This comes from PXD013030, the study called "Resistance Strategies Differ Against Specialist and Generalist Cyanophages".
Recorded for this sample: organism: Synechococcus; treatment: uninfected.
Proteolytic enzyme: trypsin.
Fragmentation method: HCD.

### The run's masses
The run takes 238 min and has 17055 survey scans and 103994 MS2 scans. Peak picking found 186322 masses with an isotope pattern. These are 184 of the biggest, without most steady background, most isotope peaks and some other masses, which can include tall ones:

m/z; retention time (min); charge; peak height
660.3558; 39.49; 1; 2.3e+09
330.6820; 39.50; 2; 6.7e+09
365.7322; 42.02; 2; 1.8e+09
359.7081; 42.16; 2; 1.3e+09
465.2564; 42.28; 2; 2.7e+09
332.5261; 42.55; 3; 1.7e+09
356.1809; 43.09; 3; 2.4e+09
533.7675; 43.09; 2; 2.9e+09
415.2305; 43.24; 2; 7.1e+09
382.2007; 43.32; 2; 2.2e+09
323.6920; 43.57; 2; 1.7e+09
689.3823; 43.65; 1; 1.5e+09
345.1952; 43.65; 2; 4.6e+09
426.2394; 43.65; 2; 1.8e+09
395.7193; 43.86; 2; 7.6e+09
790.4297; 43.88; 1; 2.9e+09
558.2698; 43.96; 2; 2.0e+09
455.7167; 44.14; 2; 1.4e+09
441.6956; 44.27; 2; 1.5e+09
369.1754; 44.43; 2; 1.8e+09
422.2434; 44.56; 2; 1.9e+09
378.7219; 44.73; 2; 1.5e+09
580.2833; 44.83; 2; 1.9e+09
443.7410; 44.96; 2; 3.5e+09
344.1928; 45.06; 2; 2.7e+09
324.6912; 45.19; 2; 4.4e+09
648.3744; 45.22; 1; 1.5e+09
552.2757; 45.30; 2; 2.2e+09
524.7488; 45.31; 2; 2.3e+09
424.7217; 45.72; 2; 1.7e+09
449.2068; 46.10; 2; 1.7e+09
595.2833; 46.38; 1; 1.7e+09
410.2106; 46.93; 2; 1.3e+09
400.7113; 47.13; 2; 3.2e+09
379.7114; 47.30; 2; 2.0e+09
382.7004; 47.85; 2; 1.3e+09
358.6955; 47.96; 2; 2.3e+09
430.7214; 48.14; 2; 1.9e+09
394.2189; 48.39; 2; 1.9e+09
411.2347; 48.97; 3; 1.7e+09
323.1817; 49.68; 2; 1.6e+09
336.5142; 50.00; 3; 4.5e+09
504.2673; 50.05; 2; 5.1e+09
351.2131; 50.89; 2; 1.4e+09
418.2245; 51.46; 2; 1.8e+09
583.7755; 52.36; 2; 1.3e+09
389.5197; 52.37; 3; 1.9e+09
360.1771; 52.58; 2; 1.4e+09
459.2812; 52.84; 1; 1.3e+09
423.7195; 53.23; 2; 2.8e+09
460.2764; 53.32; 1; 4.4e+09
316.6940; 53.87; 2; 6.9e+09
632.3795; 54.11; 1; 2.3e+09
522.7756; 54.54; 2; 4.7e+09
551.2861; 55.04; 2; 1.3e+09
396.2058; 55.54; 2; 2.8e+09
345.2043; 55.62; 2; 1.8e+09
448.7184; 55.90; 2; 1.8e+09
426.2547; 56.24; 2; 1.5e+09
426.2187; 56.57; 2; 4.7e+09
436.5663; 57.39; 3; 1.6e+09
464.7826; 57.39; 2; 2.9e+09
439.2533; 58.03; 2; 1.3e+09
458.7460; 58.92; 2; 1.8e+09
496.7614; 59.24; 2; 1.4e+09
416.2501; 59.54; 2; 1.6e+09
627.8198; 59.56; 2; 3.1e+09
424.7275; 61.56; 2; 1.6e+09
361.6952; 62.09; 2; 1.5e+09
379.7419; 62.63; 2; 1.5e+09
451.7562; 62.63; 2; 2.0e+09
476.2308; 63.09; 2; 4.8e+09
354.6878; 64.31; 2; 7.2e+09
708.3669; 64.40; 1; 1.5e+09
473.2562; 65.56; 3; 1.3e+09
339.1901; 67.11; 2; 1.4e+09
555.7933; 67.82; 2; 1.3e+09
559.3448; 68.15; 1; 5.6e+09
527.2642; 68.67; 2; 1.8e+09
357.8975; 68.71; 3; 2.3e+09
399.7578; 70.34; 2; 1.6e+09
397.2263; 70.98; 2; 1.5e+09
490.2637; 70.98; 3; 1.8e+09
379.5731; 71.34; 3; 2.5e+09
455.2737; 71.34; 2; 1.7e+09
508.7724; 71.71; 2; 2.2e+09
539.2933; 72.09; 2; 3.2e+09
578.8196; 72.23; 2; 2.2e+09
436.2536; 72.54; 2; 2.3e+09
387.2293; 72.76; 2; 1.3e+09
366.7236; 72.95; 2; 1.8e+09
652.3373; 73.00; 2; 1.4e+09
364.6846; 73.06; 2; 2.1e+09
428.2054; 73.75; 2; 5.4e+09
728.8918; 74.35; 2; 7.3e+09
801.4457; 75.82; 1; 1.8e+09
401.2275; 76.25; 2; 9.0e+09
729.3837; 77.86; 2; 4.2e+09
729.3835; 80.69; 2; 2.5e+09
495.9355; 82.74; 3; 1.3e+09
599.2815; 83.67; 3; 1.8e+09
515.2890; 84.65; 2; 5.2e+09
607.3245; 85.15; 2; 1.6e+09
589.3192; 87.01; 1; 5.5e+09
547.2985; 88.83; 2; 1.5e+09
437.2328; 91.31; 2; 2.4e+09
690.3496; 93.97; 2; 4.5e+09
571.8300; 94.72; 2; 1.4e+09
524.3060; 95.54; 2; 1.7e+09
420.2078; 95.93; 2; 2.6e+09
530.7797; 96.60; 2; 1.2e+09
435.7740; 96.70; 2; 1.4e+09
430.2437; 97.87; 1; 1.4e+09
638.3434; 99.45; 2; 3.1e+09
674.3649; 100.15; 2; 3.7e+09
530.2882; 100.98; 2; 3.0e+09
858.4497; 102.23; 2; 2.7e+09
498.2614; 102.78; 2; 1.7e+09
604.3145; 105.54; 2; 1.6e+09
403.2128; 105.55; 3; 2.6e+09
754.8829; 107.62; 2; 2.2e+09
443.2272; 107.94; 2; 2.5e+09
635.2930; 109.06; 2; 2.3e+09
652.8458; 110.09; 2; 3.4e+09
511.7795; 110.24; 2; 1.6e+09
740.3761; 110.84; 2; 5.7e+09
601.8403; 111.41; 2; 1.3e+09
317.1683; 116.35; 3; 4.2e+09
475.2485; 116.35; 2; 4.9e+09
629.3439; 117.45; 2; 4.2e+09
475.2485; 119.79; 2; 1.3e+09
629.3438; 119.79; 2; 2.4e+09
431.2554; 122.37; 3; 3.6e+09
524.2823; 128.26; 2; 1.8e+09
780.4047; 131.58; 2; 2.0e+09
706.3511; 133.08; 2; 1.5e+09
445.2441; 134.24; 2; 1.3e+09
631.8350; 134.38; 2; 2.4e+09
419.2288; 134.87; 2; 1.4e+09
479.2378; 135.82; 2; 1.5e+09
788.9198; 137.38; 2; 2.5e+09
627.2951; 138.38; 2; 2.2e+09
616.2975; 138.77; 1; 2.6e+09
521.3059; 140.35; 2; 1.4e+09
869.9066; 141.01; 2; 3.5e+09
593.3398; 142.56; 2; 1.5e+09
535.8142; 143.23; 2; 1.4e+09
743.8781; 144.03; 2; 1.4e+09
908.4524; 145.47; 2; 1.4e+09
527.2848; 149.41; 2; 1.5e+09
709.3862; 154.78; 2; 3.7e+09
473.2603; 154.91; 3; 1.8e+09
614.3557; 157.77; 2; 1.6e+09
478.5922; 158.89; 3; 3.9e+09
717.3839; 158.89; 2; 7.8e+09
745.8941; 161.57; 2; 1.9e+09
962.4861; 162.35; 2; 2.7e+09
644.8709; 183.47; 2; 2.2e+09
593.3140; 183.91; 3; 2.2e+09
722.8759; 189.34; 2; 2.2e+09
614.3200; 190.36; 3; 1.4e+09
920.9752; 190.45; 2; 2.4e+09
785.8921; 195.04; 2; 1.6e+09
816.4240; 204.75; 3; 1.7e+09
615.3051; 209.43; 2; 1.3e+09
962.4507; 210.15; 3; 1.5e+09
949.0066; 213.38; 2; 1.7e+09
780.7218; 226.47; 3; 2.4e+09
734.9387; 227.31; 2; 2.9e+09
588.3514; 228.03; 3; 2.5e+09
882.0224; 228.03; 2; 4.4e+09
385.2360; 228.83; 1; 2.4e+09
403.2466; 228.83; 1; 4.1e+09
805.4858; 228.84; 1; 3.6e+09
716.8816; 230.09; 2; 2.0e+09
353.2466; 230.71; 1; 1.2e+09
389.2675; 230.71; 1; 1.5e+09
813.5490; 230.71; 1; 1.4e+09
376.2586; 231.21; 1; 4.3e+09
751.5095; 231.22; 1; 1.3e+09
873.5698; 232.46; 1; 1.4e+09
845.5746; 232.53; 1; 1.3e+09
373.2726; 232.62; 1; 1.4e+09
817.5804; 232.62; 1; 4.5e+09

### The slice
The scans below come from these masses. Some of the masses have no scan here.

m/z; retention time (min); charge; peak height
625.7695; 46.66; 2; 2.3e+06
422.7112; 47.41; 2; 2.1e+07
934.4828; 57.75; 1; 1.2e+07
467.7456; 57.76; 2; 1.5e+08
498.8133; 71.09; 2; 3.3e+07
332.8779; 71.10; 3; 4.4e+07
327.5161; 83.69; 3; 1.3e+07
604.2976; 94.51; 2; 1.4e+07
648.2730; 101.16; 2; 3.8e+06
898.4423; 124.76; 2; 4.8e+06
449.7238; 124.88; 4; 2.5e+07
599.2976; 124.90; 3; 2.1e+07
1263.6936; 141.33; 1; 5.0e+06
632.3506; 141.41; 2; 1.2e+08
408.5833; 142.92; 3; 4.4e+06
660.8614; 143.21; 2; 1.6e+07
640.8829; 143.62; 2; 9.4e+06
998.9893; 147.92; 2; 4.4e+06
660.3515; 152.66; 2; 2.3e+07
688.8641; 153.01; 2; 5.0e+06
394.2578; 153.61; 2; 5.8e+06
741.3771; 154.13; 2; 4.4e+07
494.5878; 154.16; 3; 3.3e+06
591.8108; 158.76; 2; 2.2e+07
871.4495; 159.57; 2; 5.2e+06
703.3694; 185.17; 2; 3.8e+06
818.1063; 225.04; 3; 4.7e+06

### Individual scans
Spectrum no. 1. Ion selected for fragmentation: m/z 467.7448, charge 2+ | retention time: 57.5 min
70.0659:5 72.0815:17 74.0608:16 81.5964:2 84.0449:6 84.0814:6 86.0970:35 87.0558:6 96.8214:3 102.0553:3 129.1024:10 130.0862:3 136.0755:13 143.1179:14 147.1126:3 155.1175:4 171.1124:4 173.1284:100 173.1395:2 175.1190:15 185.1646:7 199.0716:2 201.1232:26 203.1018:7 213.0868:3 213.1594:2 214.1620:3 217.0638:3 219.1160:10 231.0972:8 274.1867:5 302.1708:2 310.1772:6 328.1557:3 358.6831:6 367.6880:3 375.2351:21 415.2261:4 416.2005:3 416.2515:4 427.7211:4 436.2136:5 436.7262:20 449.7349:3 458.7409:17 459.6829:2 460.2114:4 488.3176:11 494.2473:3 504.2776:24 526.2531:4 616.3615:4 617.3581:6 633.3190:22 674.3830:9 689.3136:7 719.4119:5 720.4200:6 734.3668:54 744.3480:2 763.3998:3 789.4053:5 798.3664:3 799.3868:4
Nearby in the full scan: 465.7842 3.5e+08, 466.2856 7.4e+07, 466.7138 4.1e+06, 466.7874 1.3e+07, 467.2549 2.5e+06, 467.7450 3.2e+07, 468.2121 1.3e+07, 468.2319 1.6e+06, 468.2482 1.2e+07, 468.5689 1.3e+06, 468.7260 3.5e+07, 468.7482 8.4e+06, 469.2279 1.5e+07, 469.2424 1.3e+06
Assignments: y1 at 175.1190; y2 at 274.1867; y3 at 375.2351; y4 at 504.2776; y5 at 633.3190; y6 at 734.3668; y6²⁺ at 367.6880; b2 at 201.1232; b3 at 302.1708; y6-H2O²⁺ at 358.6831; y7-H2O²⁺ at 415.2261; a2 at 173.1284; parent-H2O²⁺ at 458.7409; int TE-CO at 203.1018; int TE-H2O at 213.0868; int TE at 231.0972; imm. V at 72.0815; imm. T at 74.0608; imm. E-H2O at 84.0449; imm. L/I at 86.0970; imm. E at 102.0553
Candidates, best first:
* SLTEETVR (0.99)

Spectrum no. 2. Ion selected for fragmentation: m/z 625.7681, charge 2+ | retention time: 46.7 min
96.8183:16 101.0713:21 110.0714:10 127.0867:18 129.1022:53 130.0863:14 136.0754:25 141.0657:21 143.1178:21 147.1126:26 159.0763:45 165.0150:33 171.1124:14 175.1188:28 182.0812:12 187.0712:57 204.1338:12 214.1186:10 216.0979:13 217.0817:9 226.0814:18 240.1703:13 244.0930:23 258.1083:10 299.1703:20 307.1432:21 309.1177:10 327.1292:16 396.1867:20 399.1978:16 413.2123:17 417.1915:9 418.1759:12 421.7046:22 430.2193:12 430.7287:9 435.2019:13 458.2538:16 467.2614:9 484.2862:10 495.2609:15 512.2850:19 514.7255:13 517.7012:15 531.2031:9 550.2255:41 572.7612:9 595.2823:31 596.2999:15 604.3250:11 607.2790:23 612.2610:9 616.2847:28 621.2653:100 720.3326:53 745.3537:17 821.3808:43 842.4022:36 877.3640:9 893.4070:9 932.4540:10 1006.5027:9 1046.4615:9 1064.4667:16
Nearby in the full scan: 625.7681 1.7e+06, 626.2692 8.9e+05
Assignments: y1 at 147.1126; y2 at 307.1432; y3 at 435.2019; y4 at 550.2255; y5 at 621.2653; y6 at 720.3326; y7 at 821.3808; y9 at 1064.4667; b2 at 187.0712; b5 at 531.2031; y1-H2O at 129.1022; y1-NH3 at 130.0863; y3-H2O at 417.1915; y3-NH3 at 418.1759; y9-H2O at 1046.4615; b6-H2O at 612.2610; a2 at 159.0763; imm. Q at 101.0713
Candidates, best first:
* GES[+27.9949]QTVADQC[+57.0215]K (0.90)

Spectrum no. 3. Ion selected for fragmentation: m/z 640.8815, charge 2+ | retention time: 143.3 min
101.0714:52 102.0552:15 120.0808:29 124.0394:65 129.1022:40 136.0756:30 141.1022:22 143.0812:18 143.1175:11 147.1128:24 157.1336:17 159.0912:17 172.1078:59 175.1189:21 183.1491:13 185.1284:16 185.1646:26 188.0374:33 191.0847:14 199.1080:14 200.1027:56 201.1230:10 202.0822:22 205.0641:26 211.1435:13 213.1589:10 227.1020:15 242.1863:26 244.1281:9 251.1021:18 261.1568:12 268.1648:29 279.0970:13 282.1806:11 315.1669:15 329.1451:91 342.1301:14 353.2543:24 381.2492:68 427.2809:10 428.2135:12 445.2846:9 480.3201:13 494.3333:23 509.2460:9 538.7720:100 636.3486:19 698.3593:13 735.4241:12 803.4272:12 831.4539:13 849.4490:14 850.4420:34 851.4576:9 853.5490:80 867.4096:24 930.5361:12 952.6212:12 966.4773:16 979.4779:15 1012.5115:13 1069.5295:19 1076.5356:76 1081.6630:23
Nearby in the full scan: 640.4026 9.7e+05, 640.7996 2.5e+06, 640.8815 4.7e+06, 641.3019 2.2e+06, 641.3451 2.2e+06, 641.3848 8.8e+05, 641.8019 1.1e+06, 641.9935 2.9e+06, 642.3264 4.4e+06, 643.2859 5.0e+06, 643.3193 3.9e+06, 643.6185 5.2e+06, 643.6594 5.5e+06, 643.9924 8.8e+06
Assignments: y1 at 147.1128; y2 at 261.1568; y8 at 853.5490; y8²⁺ at 427.2809; y9 at 952.6212; y10 at 1081.6630; b2 at 200.1027; b3 at 329.1451; b4 at 428.2135; y1-H2O at 129.1022; y2-NH3 at 244.1281; a1 at 101.0714; a2 at 172.1078; int PIVVA at 480.3201; imm. E at 102.0552
Candidates, best first:
* [+57.0215]-AAEVPIVVAINK (0.70)

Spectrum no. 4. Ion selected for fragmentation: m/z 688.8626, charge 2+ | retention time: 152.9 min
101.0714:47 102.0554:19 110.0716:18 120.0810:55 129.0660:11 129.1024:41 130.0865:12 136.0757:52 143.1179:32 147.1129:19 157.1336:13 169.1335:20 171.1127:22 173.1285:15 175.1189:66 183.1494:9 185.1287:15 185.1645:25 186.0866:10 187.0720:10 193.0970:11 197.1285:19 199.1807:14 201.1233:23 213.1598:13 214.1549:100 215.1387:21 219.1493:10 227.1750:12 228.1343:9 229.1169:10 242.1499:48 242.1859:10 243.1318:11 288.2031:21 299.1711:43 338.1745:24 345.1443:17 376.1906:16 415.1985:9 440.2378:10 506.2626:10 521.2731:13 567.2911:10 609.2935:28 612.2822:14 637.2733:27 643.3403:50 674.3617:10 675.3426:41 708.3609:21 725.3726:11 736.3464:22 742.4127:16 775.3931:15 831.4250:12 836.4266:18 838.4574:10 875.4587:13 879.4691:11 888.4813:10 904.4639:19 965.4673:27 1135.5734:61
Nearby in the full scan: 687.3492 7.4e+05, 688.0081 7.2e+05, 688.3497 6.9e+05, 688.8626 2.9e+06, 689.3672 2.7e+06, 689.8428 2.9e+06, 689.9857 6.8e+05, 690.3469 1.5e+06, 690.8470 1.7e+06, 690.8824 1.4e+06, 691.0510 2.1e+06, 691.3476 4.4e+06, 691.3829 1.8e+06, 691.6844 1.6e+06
Assignments: y1 at 175.1189; y5 at 609.2935; y6 at 708.3609; y7 at 836.4266; y8 at 965.4673; y10 at 1135.5734; b1 at 129.0660; b2 at 242.1499; b3 at 299.1711; a1 at 101.0714; a2 at 214.1549; imm. E at 102.0554; imm. F at 120.0810
Candidates, best first:
* [+57.0215]-ALGLEQVTFADR (0.85)

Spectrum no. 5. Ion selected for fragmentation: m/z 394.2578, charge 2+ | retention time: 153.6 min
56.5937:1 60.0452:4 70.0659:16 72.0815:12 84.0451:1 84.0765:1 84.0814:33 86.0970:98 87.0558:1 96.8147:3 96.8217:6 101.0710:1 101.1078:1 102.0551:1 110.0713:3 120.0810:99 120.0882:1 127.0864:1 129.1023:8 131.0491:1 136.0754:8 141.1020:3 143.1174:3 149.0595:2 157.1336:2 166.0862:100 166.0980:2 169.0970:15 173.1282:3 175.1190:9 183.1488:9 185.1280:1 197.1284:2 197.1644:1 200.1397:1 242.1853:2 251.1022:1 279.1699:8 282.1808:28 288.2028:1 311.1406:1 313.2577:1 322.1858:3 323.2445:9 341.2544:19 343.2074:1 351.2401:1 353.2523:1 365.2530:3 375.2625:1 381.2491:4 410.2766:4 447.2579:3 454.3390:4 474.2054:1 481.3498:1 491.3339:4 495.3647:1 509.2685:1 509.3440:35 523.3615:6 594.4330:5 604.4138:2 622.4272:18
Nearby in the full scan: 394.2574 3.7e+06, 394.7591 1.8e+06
Assignments: y1 at 166.0862; y2 at 279.1699; y4 at 447.2579; b2 at 242.1853; b3 at 341.2544; b5 at 509.3440; b6 at 622.4272; b3-H2O at 323.2445; b5-H2O at 491.3339; b6-H2O at 604.4138; a1 at 101.1078; a3 at 313.2577; a5 at 481.3498; a6 at 594.4330; int PA-CO at 141.1020; int AL-CO at 157.1336; int PA at 169.0970; int AL at 185.1280; int VP at 197.1284; int PAL at 282.1808; int LVPA at 381.2491; imm. P at 70.0659; imm. V at 72.0815; imm. K-NH3 at 84.0814; imm. L/I at 86.0970; imm. F at 120.0810
Candidates, best first:
* KLVPALF (0.80)

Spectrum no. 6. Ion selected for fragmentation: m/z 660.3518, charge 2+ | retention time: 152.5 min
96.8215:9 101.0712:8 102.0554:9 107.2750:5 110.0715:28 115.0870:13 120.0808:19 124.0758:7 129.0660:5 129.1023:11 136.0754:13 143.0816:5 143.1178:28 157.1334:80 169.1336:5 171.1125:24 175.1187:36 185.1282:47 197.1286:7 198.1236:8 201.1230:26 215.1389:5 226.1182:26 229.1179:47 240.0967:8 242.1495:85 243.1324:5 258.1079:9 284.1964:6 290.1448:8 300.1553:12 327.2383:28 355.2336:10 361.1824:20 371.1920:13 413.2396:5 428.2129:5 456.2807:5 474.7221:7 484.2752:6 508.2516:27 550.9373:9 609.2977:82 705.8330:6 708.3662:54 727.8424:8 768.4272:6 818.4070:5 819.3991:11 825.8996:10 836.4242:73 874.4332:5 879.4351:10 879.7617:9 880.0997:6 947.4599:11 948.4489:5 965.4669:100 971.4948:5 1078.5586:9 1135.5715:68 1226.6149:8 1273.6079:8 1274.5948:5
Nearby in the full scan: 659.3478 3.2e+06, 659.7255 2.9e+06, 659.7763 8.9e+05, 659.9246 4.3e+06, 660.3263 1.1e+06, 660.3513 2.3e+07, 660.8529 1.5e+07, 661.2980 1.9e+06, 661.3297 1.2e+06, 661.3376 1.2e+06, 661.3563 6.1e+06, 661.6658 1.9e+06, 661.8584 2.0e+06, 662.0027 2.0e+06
Against scan 4, this peptide measures about 57.02 Da lighter. The peaks in common include scan 4's y1, y5, y6, y7, y8 and y10. Moved by the same mass: scan 4's b2 to 185.1282, b3 to 242.1495.
Assignments: y1 at 175.1187; y2 at 290.1448; y3 at 361.1824; y4 at 508.2516; y5 at 609.2977; y6 at 708.3662; y7 at 836.4242; y8 at 965.4669; y9 at 1078.5586; y10 at 1135.5715; b2 at 185.1282; b3 at 242.1495; b4 at 355.2336; b5 at 484.2752; y7-H2O at 818.4070; y7-NH3 at 819.3991; y8-H2O at 947.4599; y8-NH3 at 948.4489; y8-NH3²⁺ at 474.7221; a2 at 157.1334; a4 at 327.2383; a5 at 456.2807; int LG-CO at 143.1178; int LG at 171.1125; int VT at 201.1230; int LE-CO at 215.1389; int EQ-H2O at 240.0967; int LE at 243.1324; int EQ at 258.1079; int LGL at 284.1964; int GLE at 300.1553; int LEQ at 371.1920; int LGLE at 413.2396; int GLEQ at 428.2129; imm. Q at 101.0712; imm. E at 102.0554; imm. F at 120.0808
Candidates, best first:
* ALGLEQVTFADR (0.99)

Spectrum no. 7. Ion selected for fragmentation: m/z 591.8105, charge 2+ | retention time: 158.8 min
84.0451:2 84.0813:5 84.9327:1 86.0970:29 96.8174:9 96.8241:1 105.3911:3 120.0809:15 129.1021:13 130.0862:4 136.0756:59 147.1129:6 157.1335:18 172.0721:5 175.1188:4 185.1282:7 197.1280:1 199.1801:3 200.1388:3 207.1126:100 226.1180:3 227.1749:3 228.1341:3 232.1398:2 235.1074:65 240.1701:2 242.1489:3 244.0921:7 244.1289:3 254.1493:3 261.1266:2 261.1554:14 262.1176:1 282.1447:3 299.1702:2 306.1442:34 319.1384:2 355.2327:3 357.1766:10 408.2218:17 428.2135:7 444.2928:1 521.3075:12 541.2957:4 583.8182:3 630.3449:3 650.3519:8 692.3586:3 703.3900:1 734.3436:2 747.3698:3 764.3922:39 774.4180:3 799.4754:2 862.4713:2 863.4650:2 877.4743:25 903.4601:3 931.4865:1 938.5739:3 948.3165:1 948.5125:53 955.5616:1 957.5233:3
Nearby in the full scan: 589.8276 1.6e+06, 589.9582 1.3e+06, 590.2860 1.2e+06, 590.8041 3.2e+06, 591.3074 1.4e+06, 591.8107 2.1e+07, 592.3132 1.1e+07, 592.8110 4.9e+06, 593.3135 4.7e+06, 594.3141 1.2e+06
Assignments: y1 at 147.1129; y2 at 261.1554; y3 at 408.2218; y4 at 521.3075; y5 at 650.3519; y6 at 764.3922; y7 at 877.4743; y8 at 948.5125; b2 at 235.1074; b3 at 306.1442; y1-H2O at 129.1021; y1-NH3 at 130.0862; y2-NH3 at 244.1289; y6-NH3 at 747.3698; y8-NH3 at 931.4865; a2 at 207.1126; int AI-CO at 157.1335; int AI at 185.1282; int IN-CO at 200.1388; int IN at 228.1341; int NE at 244.0921; int FN at 262.1176; int AIN at 299.1702; int INE at 357.1766; int AINE at 428.2135; imm. E-H2O at 84.0451; imm. K-NH3 at 84.0813; imm. L/I at 86.0970; imm. F at 120.0809; imm. Y at 136.0756
Candidates, best first:
* AYAINELFNK (0.99)

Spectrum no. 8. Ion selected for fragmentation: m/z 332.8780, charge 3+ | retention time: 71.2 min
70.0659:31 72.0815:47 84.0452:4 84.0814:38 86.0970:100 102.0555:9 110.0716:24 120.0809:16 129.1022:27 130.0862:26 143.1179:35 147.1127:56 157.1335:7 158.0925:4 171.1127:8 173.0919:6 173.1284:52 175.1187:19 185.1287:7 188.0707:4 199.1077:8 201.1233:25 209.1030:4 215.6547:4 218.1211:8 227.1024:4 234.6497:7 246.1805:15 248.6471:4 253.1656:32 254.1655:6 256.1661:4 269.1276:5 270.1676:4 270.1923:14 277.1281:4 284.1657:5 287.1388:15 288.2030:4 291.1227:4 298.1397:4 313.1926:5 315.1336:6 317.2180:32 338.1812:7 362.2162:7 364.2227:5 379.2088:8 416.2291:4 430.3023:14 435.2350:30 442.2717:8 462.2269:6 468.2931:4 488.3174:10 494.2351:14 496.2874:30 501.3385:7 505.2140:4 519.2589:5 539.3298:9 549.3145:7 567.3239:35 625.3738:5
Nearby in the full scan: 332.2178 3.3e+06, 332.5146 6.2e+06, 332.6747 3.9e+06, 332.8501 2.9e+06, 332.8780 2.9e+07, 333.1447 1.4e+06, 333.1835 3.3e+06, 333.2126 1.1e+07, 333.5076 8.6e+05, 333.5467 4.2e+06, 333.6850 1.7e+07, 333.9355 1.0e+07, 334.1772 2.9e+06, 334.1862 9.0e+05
Assignments: y1 at 147.1127; y2 at 246.1805; y3 at 317.2180; y4 at 430.3023; y4²⁺ at 215.6547; y5 at 501.3385; y7²⁺ at 364.2227; y8²⁺ at 442.2717; b2 at 270.1923; b4 at 496.2874; b4²⁺ at 248.6471; b5 at 567.3239; b5²⁺ at 284.1657; y1-H2O at 129.1022; y1-NH3 at 130.0862; b2-NH3 at 253.1656; b3-H2O²⁺ at 175.1187; b5-H2O at 549.3145; a4 at 468.2931; a5 at 539.3298; int AV-CO at 143.1179; int AL-CO at 157.1335; int AV at 171.1127; int AL at 185.1287; int PE-CO at 199.1077; int PE at 227.1024; int ALA at 256.1661; int PEA at 298.1397; imm. P at 70.0659; imm. V at 72.0815; imm. E-H2O at 84.0452; imm. K-NH3 at 84.0814; imm. L/I at 86.0970; imm. E at 102.0555
Candidates, best first:
* LRPEALAVK (0.99)

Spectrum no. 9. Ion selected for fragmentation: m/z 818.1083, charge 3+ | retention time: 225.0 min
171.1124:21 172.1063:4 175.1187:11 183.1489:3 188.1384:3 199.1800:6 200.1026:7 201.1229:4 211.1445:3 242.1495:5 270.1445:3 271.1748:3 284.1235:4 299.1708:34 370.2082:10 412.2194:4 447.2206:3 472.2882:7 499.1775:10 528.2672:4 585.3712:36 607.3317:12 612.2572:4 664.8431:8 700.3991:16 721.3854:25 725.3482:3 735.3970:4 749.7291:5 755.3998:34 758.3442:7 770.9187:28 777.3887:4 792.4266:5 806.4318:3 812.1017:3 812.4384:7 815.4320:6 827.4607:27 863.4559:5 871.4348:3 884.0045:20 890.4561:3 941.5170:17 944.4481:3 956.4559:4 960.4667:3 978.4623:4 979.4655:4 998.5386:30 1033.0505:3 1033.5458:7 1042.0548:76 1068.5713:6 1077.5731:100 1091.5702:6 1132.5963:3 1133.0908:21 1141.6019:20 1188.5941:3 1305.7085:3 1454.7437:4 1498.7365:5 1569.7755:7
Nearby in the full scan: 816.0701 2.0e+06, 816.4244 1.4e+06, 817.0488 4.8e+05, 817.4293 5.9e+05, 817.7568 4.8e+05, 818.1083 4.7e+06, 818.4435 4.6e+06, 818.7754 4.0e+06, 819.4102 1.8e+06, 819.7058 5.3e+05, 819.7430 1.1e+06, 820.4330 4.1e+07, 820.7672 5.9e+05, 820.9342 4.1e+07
Assignments: y1 at 175.1187; y4 at 472.2882; y5 at 585.3712; y6 at 700.3991; y7 at 815.4320; y10²⁺ at 607.3317; y11²⁺ at 664.8431; y12²⁺ at 721.3854; y13²⁺ at 770.9187; y14²⁺ at 827.4607; y15²⁺ at 884.0045; y16²⁺ at 941.5170; y17²⁺ at 998.5386; y18²⁺ at 1042.0548; y19²⁺ at 1077.5731; y20²⁺ at 1141.6019; b2 at 171.1124; b3 at 299.1708; b4 at 370.2082; y18-H2O²⁺ at 1033.0505; y18-NH3²⁺ at 1033.5458; y19-H2O²⁺ at 1068.5713; y20-H2O²⁺ at 1132.5963; y20-NH3²⁺ at 1133.0908; a3 at 271.1748; parent-H2O³⁺ at 812.1017; int QA-CO at 172.1063; int LP-CO at 183.1489; int QA at 200.1026; int TV at 201.1229; int LP at 211.1445; int LQ at 242.1495; parent-H2O³⁺ 13C at 812.4384
Candidates, best first:
* GLQASNDLLVLDRLEDDLPTVR (0.99)

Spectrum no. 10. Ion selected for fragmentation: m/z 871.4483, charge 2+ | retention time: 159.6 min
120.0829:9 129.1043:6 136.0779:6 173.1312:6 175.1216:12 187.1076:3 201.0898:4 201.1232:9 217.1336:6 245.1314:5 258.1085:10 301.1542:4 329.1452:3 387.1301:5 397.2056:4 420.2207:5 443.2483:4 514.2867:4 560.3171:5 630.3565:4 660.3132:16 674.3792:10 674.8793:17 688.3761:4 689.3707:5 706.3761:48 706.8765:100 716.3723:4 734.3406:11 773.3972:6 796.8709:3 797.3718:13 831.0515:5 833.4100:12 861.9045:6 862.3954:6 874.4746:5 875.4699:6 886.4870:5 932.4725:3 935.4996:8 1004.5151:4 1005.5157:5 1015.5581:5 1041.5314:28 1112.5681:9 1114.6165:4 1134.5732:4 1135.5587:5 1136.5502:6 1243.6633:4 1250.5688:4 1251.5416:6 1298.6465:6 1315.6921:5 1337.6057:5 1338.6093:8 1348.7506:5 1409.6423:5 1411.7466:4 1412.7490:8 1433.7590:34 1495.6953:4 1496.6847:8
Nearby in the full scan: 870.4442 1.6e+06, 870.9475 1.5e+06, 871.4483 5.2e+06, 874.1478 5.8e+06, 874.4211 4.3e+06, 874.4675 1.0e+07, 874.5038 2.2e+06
Assignments: y1 at 175.1216; y4 at 420.2207; y6 at 630.3565; y10 at 1041.5314; y11 at 1112.5681; y12 at 1298.6465; b2 at 201.1232; b4 at 443.2483
Candidates, best first:
* TVLEWAPDQAPLGSTR selected as M+1 (0.85)

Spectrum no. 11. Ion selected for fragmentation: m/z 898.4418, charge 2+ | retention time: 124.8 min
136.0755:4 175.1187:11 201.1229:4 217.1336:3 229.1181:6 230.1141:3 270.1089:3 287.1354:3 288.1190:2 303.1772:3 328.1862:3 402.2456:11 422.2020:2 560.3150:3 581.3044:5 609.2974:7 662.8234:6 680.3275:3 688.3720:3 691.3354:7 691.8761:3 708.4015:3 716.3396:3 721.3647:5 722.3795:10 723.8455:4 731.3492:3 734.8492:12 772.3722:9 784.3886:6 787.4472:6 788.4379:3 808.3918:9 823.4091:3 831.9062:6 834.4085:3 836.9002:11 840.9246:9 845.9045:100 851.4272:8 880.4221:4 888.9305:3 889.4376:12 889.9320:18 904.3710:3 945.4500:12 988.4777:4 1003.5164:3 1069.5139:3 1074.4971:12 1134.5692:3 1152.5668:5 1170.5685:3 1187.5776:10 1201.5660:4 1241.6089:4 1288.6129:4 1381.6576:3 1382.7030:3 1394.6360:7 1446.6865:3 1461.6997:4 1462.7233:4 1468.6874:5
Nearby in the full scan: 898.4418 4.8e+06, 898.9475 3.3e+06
Assignments: y1 at 175.1187; y2 at 303.1772; y3 at 402.2456; y6 at 721.3647; y7 at 808.3918; y8 at 945.4500; y9 at 1074.4971; y10 at 1187.5776; y11²⁺ at 662.8234; y12 at 1381.6576; y12²⁺ at 691.3354; y13 at 1468.6874; y13²⁺ at 734.8492; y14²⁺ at 784.3886; y15²⁺ at 840.9246; b2 at 229.1181; b3 at 328.1862; b6 at 609.2974; b7 at 722.3795; b8 at 851.4272; b9 at 988.4777; b13 at 1394.6360; a2 at 201.1229; a6 at 581.3044; parent-H2O²⁺ at 889.4376; parent-NH3²⁺ at 889.9320
Candidates, best first:
* DLVSGHLEHSGFDVQR (0.99)

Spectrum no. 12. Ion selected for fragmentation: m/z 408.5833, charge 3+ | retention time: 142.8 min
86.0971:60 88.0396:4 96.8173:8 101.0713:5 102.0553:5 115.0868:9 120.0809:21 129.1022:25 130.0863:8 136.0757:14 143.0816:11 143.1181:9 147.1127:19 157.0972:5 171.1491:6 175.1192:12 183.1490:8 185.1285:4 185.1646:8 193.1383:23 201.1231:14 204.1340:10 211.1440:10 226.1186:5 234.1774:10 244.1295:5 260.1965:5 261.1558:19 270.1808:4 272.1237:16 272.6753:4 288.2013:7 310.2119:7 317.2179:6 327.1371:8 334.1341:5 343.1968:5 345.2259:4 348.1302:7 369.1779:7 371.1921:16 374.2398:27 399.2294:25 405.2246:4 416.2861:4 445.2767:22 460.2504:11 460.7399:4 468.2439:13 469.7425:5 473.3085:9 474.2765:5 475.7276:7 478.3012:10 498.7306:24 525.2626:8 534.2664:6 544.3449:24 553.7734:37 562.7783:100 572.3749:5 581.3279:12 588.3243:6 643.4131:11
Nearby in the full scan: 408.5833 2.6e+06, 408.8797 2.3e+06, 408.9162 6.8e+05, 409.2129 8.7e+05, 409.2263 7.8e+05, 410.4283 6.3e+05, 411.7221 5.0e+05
Assignments: y1 at 147.1127; y2 at 261.1558; y3 at 374.2398; y4 at 445.2767; y5 at 544.3449; y5²⁺ at 272.6753; y6 at 643.4131; b2 at 143.0816; b3 at 272.1237; b4 at 371.1921; b5 at 468.2439; b6 at 581.3279; y1-H2O at 129.1022; y1-NH3 at 130.0863; a2 at 115.0868; a3 at 244.1295; a4 at 343.1968; int VVA at 270.1808; int VPI at 310.2119; imm. L/I at 86.0971; imm. E at 102.0553
Candidates, best first:
* AAEVPIVVAINK (0.99)

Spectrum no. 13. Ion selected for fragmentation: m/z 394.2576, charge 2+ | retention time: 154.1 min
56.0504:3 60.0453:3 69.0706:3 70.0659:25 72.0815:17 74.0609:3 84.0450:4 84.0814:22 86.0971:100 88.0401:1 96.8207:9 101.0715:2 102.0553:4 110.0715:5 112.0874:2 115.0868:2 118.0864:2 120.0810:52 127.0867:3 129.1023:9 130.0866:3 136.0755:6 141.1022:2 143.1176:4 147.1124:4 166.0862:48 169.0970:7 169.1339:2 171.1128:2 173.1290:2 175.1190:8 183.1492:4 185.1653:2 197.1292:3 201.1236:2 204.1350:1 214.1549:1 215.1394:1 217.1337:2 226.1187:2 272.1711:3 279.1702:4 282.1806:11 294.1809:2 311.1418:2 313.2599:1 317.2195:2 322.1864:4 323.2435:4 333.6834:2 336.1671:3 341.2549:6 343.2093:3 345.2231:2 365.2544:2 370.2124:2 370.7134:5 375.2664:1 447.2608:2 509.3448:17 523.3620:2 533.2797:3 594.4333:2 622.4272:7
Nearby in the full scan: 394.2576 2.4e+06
Assignments: y1 at 166.0862; y2 at 279.1702; y4 at 447.2608; b3 at 341.2549; b5 at 509.3448; b6 at 622.4272; b3-H2O at 323.2435; a3 at 313.2599; a6 at 594.4333; int PA-CO at 141.1022; int PA at 169.0970; int VP-CO at 169.1339; int VP at 197.1292; int PAL at 282.1806; imm. P at 70.0659; imm. V at 72.0815; imm. K-NH3 at 84.0814; imm. L/I at 86.0971; imm. F at 120.0810
Candidates, best first:
* KLVPALF (0.50)

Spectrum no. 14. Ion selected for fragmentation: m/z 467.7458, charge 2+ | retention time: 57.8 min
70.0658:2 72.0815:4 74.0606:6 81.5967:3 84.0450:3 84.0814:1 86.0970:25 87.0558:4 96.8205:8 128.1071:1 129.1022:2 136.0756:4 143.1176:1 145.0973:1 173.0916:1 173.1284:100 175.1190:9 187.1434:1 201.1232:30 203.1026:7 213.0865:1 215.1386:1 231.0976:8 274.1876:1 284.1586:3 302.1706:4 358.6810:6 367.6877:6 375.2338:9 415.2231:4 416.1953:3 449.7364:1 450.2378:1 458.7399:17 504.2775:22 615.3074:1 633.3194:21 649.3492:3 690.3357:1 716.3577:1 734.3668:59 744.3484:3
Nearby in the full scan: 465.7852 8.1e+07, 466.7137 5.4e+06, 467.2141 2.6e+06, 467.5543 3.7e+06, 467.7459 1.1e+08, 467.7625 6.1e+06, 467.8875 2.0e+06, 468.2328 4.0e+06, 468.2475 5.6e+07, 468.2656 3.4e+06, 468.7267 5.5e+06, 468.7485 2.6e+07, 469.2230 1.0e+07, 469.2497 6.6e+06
Same precursor as scan 1 and at about the same time. The peaks in common include scan 1's b3, y1, y2, y3, y4, y5, y6 and y6²⁺.
Assignments: y1 at 175.1190; y2 at 274.1876; y3 at 375.2338; y4 at 504.2775; y5 at 633.3194; y6 at 734.3668; y6²⁺ at 367.6877; b2 at 201.1232; b3 at 302.1706; y5-H2O at 615.3074; y6-H2O at 716.3577; y6-H2O²⁺ at 358.6810; y7-H2O²⁺ at 415.2231; b3-H2O at 284.1586; a2 at 173.1284; parent-H2O²⁺ at 458.7399; int LT-CO at 187.1434; int TE-CO at 203.1026; int TE-H2O at 213.0865; int LT at 215.1386; int TE at 231.0976; imm. V at 72.0815; imm. T at 74.0606; imm. E-H2O at 84.0450; imm. L/I at 86.0970
Candidates, best first:
* SLTEETVR (0.99)

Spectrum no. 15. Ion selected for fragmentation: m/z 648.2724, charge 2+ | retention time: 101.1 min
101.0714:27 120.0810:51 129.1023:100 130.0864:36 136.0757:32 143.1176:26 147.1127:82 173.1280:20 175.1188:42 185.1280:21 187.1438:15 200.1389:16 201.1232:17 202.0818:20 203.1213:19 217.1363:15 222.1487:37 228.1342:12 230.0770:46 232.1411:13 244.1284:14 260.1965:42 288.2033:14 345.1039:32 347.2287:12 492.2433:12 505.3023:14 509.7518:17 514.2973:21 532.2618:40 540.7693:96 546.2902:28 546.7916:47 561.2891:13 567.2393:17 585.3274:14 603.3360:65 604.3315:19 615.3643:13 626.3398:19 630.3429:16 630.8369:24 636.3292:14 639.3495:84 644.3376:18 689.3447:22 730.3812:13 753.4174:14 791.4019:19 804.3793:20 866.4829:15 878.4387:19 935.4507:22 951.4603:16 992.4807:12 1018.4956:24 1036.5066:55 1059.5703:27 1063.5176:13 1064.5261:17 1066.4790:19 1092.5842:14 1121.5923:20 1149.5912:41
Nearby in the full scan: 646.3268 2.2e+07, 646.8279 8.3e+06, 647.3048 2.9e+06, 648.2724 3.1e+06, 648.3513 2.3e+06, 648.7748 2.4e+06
Assignments: y5 at 561.2891; y7 at 689.3447; y8 at 804.3793; y9 at 951.4603; y10 at 1066.4790; b2 at 230.0770; b3 at 345.1039; a2 at 202.0818; imm. F at 120.0810
Candidates, best first:
* NDDFDGAADKLD (0.80)

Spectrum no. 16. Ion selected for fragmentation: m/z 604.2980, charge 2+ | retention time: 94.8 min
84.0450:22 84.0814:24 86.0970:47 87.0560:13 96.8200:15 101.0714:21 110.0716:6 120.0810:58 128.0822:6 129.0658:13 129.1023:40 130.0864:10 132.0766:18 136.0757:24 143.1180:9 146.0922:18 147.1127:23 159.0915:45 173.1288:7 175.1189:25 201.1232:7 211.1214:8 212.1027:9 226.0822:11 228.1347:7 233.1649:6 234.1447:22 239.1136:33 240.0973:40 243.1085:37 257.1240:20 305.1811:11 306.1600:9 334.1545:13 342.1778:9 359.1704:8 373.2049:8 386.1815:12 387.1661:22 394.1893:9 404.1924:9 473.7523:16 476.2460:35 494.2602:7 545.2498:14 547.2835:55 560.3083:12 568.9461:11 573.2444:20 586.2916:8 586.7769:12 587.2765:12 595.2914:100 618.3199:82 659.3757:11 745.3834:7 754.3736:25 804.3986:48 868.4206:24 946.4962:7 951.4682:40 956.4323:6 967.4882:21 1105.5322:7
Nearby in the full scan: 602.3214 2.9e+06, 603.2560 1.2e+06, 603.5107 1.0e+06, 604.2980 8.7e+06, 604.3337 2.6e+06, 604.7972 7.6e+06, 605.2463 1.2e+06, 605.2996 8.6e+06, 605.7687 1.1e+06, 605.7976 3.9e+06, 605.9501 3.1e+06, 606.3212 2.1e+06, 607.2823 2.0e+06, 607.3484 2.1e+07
Assignments: y1 at 147.1127; y2 at 234.1447; y3 at 305.1811; y5 at 476.2460; y6 at 547.2835; y7 at 618.3199; y8 at 804.3986; y9 at 951.4682; b2 at 257.1240; b3 at 404.1924; y1-H2O at 129.1023; y1-NH3 at 130.0864; y8-NH3²⁺ at 394.1893; b2-H2O at 239.1136; b2-NH3 at 240.0973; b3-H2O at 386.1815; b3-NH3 at 387.1661; b4-NH3 at 573.2444; b9-H2O at 956.4323; a1 at 101.0714; parent-H2O²⁺ at 595.2914; int AG at 129.0658; int AGN at 243.1085; int FW-CO at 306.1600; int FW at 334.1545; imm. Q-NH3 at 84.0450; imm. K-NH3 at 84.0814; imm. N at 87.0560; imm. F at 120.0810; imm. W at 159.0915
Candidates, best first:
* QQFWAAGNASK (0.99)

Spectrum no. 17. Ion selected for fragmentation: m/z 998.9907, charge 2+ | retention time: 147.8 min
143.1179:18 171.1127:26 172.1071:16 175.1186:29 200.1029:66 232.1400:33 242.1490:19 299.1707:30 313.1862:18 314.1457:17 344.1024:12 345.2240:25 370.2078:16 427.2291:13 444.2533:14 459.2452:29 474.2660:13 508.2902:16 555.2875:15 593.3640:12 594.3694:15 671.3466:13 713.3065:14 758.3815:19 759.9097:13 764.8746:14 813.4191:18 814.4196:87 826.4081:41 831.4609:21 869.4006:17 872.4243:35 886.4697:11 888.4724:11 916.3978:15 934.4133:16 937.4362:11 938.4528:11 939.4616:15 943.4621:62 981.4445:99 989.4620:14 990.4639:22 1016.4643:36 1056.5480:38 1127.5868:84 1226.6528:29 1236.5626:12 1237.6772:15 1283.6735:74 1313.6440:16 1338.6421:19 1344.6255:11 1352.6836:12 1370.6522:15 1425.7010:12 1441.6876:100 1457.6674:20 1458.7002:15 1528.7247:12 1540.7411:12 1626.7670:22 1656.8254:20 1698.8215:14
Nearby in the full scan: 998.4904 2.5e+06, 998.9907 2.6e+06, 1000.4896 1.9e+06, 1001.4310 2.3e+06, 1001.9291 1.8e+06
Assignments: y1 at 175.1186; y13 at 1441.6876; y15 at 1626.7670; b2 at 171.1127; b3 at 242.1490; b4 at 313.1862; b5 at 370.2078; b7 at 555.2875; y17-NH3²⁺ at 869.4006; a2 at 143.1179
Candidates, best first:
* GIAAGQGASC[+57.0215]GFGMRGQKSR selected as M+1 (0.70)

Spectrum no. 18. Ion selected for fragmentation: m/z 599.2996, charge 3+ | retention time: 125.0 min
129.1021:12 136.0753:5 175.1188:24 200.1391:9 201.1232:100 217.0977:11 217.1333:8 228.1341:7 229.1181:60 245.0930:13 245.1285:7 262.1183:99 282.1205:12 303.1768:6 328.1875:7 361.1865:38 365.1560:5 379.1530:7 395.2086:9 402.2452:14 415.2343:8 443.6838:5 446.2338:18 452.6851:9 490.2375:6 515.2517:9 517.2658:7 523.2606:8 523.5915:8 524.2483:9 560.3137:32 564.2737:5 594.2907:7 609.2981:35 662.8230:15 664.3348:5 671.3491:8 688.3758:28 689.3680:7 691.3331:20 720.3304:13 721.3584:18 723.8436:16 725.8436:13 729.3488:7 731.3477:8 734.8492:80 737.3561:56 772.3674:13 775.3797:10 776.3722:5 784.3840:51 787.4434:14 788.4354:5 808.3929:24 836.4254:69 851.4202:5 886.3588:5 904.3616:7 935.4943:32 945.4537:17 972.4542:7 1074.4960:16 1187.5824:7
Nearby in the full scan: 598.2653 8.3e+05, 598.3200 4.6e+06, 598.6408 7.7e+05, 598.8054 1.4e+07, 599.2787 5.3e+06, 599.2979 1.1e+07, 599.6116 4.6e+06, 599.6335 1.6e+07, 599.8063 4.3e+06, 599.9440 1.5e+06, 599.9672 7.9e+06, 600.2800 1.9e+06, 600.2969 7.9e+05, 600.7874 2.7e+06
The same neutral mass as scan 11, at another charge and at about the same time. Recurring here: scan 11's y7, y8, y9, y10, y11²⁺, y12²⁺, y13²⁺ and y14²⁺.
Assignments: y1 at 175.1188; y2 at 303.1768; y3 at 402.2452; y5 at 664.3348; y6 at 721.3584; y6²⁺ at 361.1865; y7 at 808.3929; y8 at 945.4537; y9 at 1074.4960; y10 at 1187.5824; y10²⁺ at 594.2907; y11²⁺ at 662.8230; y12²⁺ at 691.3331; y13²⁺ at 734.8492; y13³⁺ at 490.2375; y14²⁺ at 784.3840; y14³⁺ at 523.2606; b2 at 229.1181; b3 at 328.1875; b6 at 609.2981; b8 at 851.4202; y13-H2O²⁺ at 725.8436; y14-H2O²⁺ at 775.3797; a2 at 201.1232; int VQ-CO at 200.1391; int VQ at 228.1341; int SGH at 282.1205; y14³⁺ 13C at 523.5915
Candidates, best first:
* DLVSGHLEHSGFDVQR (0.90)

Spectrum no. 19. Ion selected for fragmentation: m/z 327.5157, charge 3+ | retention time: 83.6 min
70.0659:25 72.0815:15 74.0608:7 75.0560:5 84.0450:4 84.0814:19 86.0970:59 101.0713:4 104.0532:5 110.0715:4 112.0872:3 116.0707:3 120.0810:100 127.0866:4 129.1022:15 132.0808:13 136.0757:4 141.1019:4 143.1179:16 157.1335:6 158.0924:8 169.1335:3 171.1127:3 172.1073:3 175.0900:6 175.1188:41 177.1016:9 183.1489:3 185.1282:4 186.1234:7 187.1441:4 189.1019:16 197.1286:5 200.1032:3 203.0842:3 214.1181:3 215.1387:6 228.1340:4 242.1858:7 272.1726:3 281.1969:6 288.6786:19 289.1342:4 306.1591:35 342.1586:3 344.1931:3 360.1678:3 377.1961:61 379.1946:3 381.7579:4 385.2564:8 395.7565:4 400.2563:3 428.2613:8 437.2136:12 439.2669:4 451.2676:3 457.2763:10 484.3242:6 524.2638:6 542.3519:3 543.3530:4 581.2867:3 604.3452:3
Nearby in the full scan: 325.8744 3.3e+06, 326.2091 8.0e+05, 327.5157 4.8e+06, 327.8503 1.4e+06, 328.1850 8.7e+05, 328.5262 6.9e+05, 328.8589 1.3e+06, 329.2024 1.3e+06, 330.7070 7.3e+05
Assignments: y1 at 175.1188; y2 at 306.1591; y3 at 377.1961; y3²⁺ at 189.1019; y4 at 524.2638; y5 at 581.2867; b2 at 186.1234; b4 at 400.2563; b5 at 457.2763; b6 at 604.3452; y1-NH3 at 158.0924; y2-NH3 at 289.1342; y3-NH3 at 360.1678; b3-H2O at 281.1969; b3-H2O²⁺ at 141.1019; b5-H2O at 439.2669; int AM-CO at 175.0900; int LT-CO at 187.1441; int LT-H2O at 197.1286; int AM at 203.0842; int LT at 215.1387; int KL at 242.1858; imm. T at 74.0608; imm. K-NH3 at 84.0814; imm. L/I at 86.0970; imm. M at 104.0532; imm. R-NH3 at 112.0872; imm. F at 120.0810
Candidates, best first:
* GKLTGFAMR (0.99)

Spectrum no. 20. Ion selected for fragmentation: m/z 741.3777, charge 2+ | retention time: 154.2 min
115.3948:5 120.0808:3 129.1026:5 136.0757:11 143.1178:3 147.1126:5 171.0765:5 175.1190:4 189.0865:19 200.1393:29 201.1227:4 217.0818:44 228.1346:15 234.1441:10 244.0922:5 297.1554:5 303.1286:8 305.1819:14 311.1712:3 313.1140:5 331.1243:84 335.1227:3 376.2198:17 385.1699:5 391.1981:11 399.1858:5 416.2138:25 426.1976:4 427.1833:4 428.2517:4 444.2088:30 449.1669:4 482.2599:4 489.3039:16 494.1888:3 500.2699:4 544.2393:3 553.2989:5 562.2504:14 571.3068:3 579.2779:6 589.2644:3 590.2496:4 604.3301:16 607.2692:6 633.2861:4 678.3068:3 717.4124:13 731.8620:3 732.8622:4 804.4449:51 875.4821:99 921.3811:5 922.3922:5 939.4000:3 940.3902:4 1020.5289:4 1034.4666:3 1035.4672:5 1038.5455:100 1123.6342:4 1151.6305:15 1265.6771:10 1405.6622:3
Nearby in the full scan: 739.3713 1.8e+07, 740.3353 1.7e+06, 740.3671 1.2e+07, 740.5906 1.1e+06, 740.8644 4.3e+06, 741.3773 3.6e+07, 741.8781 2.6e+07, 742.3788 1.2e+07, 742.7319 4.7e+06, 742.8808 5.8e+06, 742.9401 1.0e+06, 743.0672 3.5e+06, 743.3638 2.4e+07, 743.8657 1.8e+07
Assignments: y1 at 147.1126; y2 at 234.1441; y3 at 305.1819; y4 at 376.2198; y5 at 489.3039; y6 at 604.3301; y7 at 717.4124; y8 at 804.4449; y9 at 875.4821; y10 at 1038.5455; y11 at 1151.6305; y12 at 1265.6771; b2 at 217.0818; b3 at 331.1243; b4 at 444.2088; b5 at 607.2692; b6 at 678.3068; y1-H2O at 129.1026; y10-H2O at 1020.5289; b3-H2O at 313.1140; b4-H2O at 426.1976; b4-NH3 at 427.1833; b5-H2O at 589.2644; b5-NH3 at 590.2496; a2 at 189.0865; a3 at 303.1286; a4 at 416.2138; a5 at 579.2779; parent-NH3²⁺ at 732.8622; int NL-CO at 200.1393; int SI at 201.1227; int NL at 228.1346; int EN at 244.0922; int NLY at 391.1981; imm. Y at 136.0757
Candidates, best first:
* SENLYASIDLAASK (0.99)

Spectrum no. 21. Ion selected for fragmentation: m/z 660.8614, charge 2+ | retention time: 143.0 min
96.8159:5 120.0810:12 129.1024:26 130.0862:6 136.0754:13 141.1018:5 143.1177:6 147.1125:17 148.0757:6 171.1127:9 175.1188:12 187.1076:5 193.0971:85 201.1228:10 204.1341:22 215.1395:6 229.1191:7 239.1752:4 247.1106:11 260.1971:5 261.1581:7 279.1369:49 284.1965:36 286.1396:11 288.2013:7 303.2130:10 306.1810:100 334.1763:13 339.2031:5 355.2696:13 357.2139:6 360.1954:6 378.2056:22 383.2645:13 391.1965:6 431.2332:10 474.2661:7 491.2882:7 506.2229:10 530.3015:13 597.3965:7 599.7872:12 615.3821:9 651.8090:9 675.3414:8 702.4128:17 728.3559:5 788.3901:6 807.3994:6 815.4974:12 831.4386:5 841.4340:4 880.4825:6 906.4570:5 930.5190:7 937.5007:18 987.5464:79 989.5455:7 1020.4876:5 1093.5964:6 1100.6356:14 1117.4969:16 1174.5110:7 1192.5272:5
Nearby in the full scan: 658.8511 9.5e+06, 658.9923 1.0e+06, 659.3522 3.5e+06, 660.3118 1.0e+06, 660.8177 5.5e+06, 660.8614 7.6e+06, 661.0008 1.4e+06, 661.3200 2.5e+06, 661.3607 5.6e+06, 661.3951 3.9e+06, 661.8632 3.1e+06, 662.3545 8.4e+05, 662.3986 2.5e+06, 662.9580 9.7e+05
Assignments: y1 at 147.1125; y2 at 260.1971; y6 at 615.3821; y7 at 702.4128; y8 at 815.4974; y9 at 930.5190; y10 at 987.5464; y11 at 1100.6356; b2 at 334.1763; b3 at 391.1965; b4 at 506.2229; y1-H2O at 129.1024; y1-NH3 at 130.0862; y3-H2O at 355.2696; a1 at 193.0971; a2 at 306.1810; int LG-CO at 143.1177; int LG at 171.1127; int LS at 201.1228; int DL at 229.1191; int LGD at 286.1396; imm. Y at 136.0754
Candidates, best first:
* [+57.0215]-YLGDLSGGQILK (0.85)

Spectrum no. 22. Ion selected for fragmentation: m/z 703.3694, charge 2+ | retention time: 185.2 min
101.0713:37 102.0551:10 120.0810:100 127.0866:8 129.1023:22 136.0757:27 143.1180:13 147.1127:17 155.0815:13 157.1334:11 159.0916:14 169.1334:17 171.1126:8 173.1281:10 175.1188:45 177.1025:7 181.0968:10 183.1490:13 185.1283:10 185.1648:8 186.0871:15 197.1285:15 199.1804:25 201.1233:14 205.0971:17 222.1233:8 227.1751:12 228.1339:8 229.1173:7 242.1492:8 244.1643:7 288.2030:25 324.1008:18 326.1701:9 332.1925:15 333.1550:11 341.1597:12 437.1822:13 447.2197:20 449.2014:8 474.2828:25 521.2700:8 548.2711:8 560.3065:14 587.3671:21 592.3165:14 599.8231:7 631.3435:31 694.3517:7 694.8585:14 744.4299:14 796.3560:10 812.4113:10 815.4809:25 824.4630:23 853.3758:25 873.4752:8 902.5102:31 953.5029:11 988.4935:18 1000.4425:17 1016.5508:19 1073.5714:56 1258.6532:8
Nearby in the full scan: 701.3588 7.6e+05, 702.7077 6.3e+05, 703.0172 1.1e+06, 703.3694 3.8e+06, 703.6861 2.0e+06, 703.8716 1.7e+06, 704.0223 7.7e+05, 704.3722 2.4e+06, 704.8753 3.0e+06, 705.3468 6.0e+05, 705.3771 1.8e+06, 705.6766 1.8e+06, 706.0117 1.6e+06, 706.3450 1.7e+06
Assignments: y1 at 175.1188; y2 at 288.2030; y3 at 474.2828; y4 at 587.3671; y6 at 815.4809; y7 at 902.5102; y8 at 1016.5508; y9 at 1073.5714; y11 at 1258.6532; b2 at 205.0971; b3 at 333.1550; y10-H2O²⁺ at 592.3165; a2 at 177.1025; int SL-CO at 173.1281; int GQ at 186.0871; int SL at 201.1233; int LD at 229.1173; imm. Q at 101.0713; imm. F at 120.0810; imm. W at 159.0916
Candidates, best first:
* FGQGNSLDLWIR (0.90)

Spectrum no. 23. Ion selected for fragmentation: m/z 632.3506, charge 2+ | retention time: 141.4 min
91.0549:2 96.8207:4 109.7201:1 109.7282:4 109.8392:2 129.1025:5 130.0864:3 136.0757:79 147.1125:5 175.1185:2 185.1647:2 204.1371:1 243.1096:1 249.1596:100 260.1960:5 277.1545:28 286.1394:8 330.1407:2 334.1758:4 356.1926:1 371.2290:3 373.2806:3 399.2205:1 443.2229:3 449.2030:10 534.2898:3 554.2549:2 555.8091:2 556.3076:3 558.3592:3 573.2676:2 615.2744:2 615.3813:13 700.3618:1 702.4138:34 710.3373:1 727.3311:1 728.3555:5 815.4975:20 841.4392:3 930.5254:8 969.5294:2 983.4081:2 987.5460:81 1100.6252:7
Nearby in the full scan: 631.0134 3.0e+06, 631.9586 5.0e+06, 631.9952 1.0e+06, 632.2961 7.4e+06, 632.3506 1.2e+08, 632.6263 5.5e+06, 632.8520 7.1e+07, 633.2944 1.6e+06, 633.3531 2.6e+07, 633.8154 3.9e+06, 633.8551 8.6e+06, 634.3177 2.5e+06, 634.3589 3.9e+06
Relative to scan 21, this peptide measures about 57.02 Da lighter. Shared peaks include that scan's y1, y2, y6, y7, y8, y9, y10 and y11. Moved by the same mass: scan 21's b2 to 277.1545, b3 to 334.1758, b4 to 449.2030.
Assignments: y1 at 147.1125; y2 at 260.1960; y3 at 373.2806; y5 at 558.3592; y6 at 615.3813; y7 at 702.4138; y8 at 815.4975; y9 at 930.5254; y10 at 987.5460; y11 at 1100.6252; b2 at 277.1545; b3 at 334.1758; b4 at 449.2030; y1-H2O at 129.1025; y1-NH3 at 130.0864; y10-H2O at 969.5294; a2 at 249.1596; int GGQ at 243.1096; int LGD at 286.1394; int SGGQ at 330.1407; int GGQI at 356.1926; int LGDL at 399.2205; imm. Y at 136.0757
Candidates, best first:
* YLGDLSGGQILK (0.99)

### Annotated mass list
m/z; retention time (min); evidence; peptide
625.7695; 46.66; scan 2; GES[+27.9949]QTVADQC[+57.0215]K
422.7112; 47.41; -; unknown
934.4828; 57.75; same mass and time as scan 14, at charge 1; SLTEETVR
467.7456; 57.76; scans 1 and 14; SLTEETVR
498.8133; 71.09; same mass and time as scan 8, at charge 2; LRPEALAVK
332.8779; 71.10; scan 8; LRPEALAVK
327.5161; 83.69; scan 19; GKLTGFAMR
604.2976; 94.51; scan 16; QQFWAAGNASK
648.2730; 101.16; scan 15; NDDFDGAADKLD (uncertain)
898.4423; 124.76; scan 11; DLVSGHLEHSGFDVQR
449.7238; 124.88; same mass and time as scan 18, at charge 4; DLVSGHLEHSGFDVQR
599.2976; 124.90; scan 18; DLVSGHLEHSGFDVQR
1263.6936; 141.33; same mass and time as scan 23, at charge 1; YLGDLSGGQILK
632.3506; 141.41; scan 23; YLGDLSGGQILK
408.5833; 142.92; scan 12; AAEVPIVVAINK
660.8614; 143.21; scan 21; [+57.0215]-YLGDLSGGQILK
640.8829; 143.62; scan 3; [+57.0215]-AAEVPIVVAINK (uncertain)
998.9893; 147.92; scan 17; GIAAGQGASC[+57.0215]GFGMRGQKSR selected as M+1 (uncertain)
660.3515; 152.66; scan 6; ALGLEQVTFADR
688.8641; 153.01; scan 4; [+57.0215]-ALGLEQVTFADR
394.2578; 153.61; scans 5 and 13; KLVPALF (uncertain)
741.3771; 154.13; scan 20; SENLYASIDLAASK
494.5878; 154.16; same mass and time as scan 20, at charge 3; SENLYASIDLAASK
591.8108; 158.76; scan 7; AYAINELFNK
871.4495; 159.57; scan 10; TVLEWAPDQAPLGSTR selected as M+1
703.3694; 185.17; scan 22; FGQGNSLDLWIR
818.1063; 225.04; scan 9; GLQASNDLLVLDRLEDDLPTVR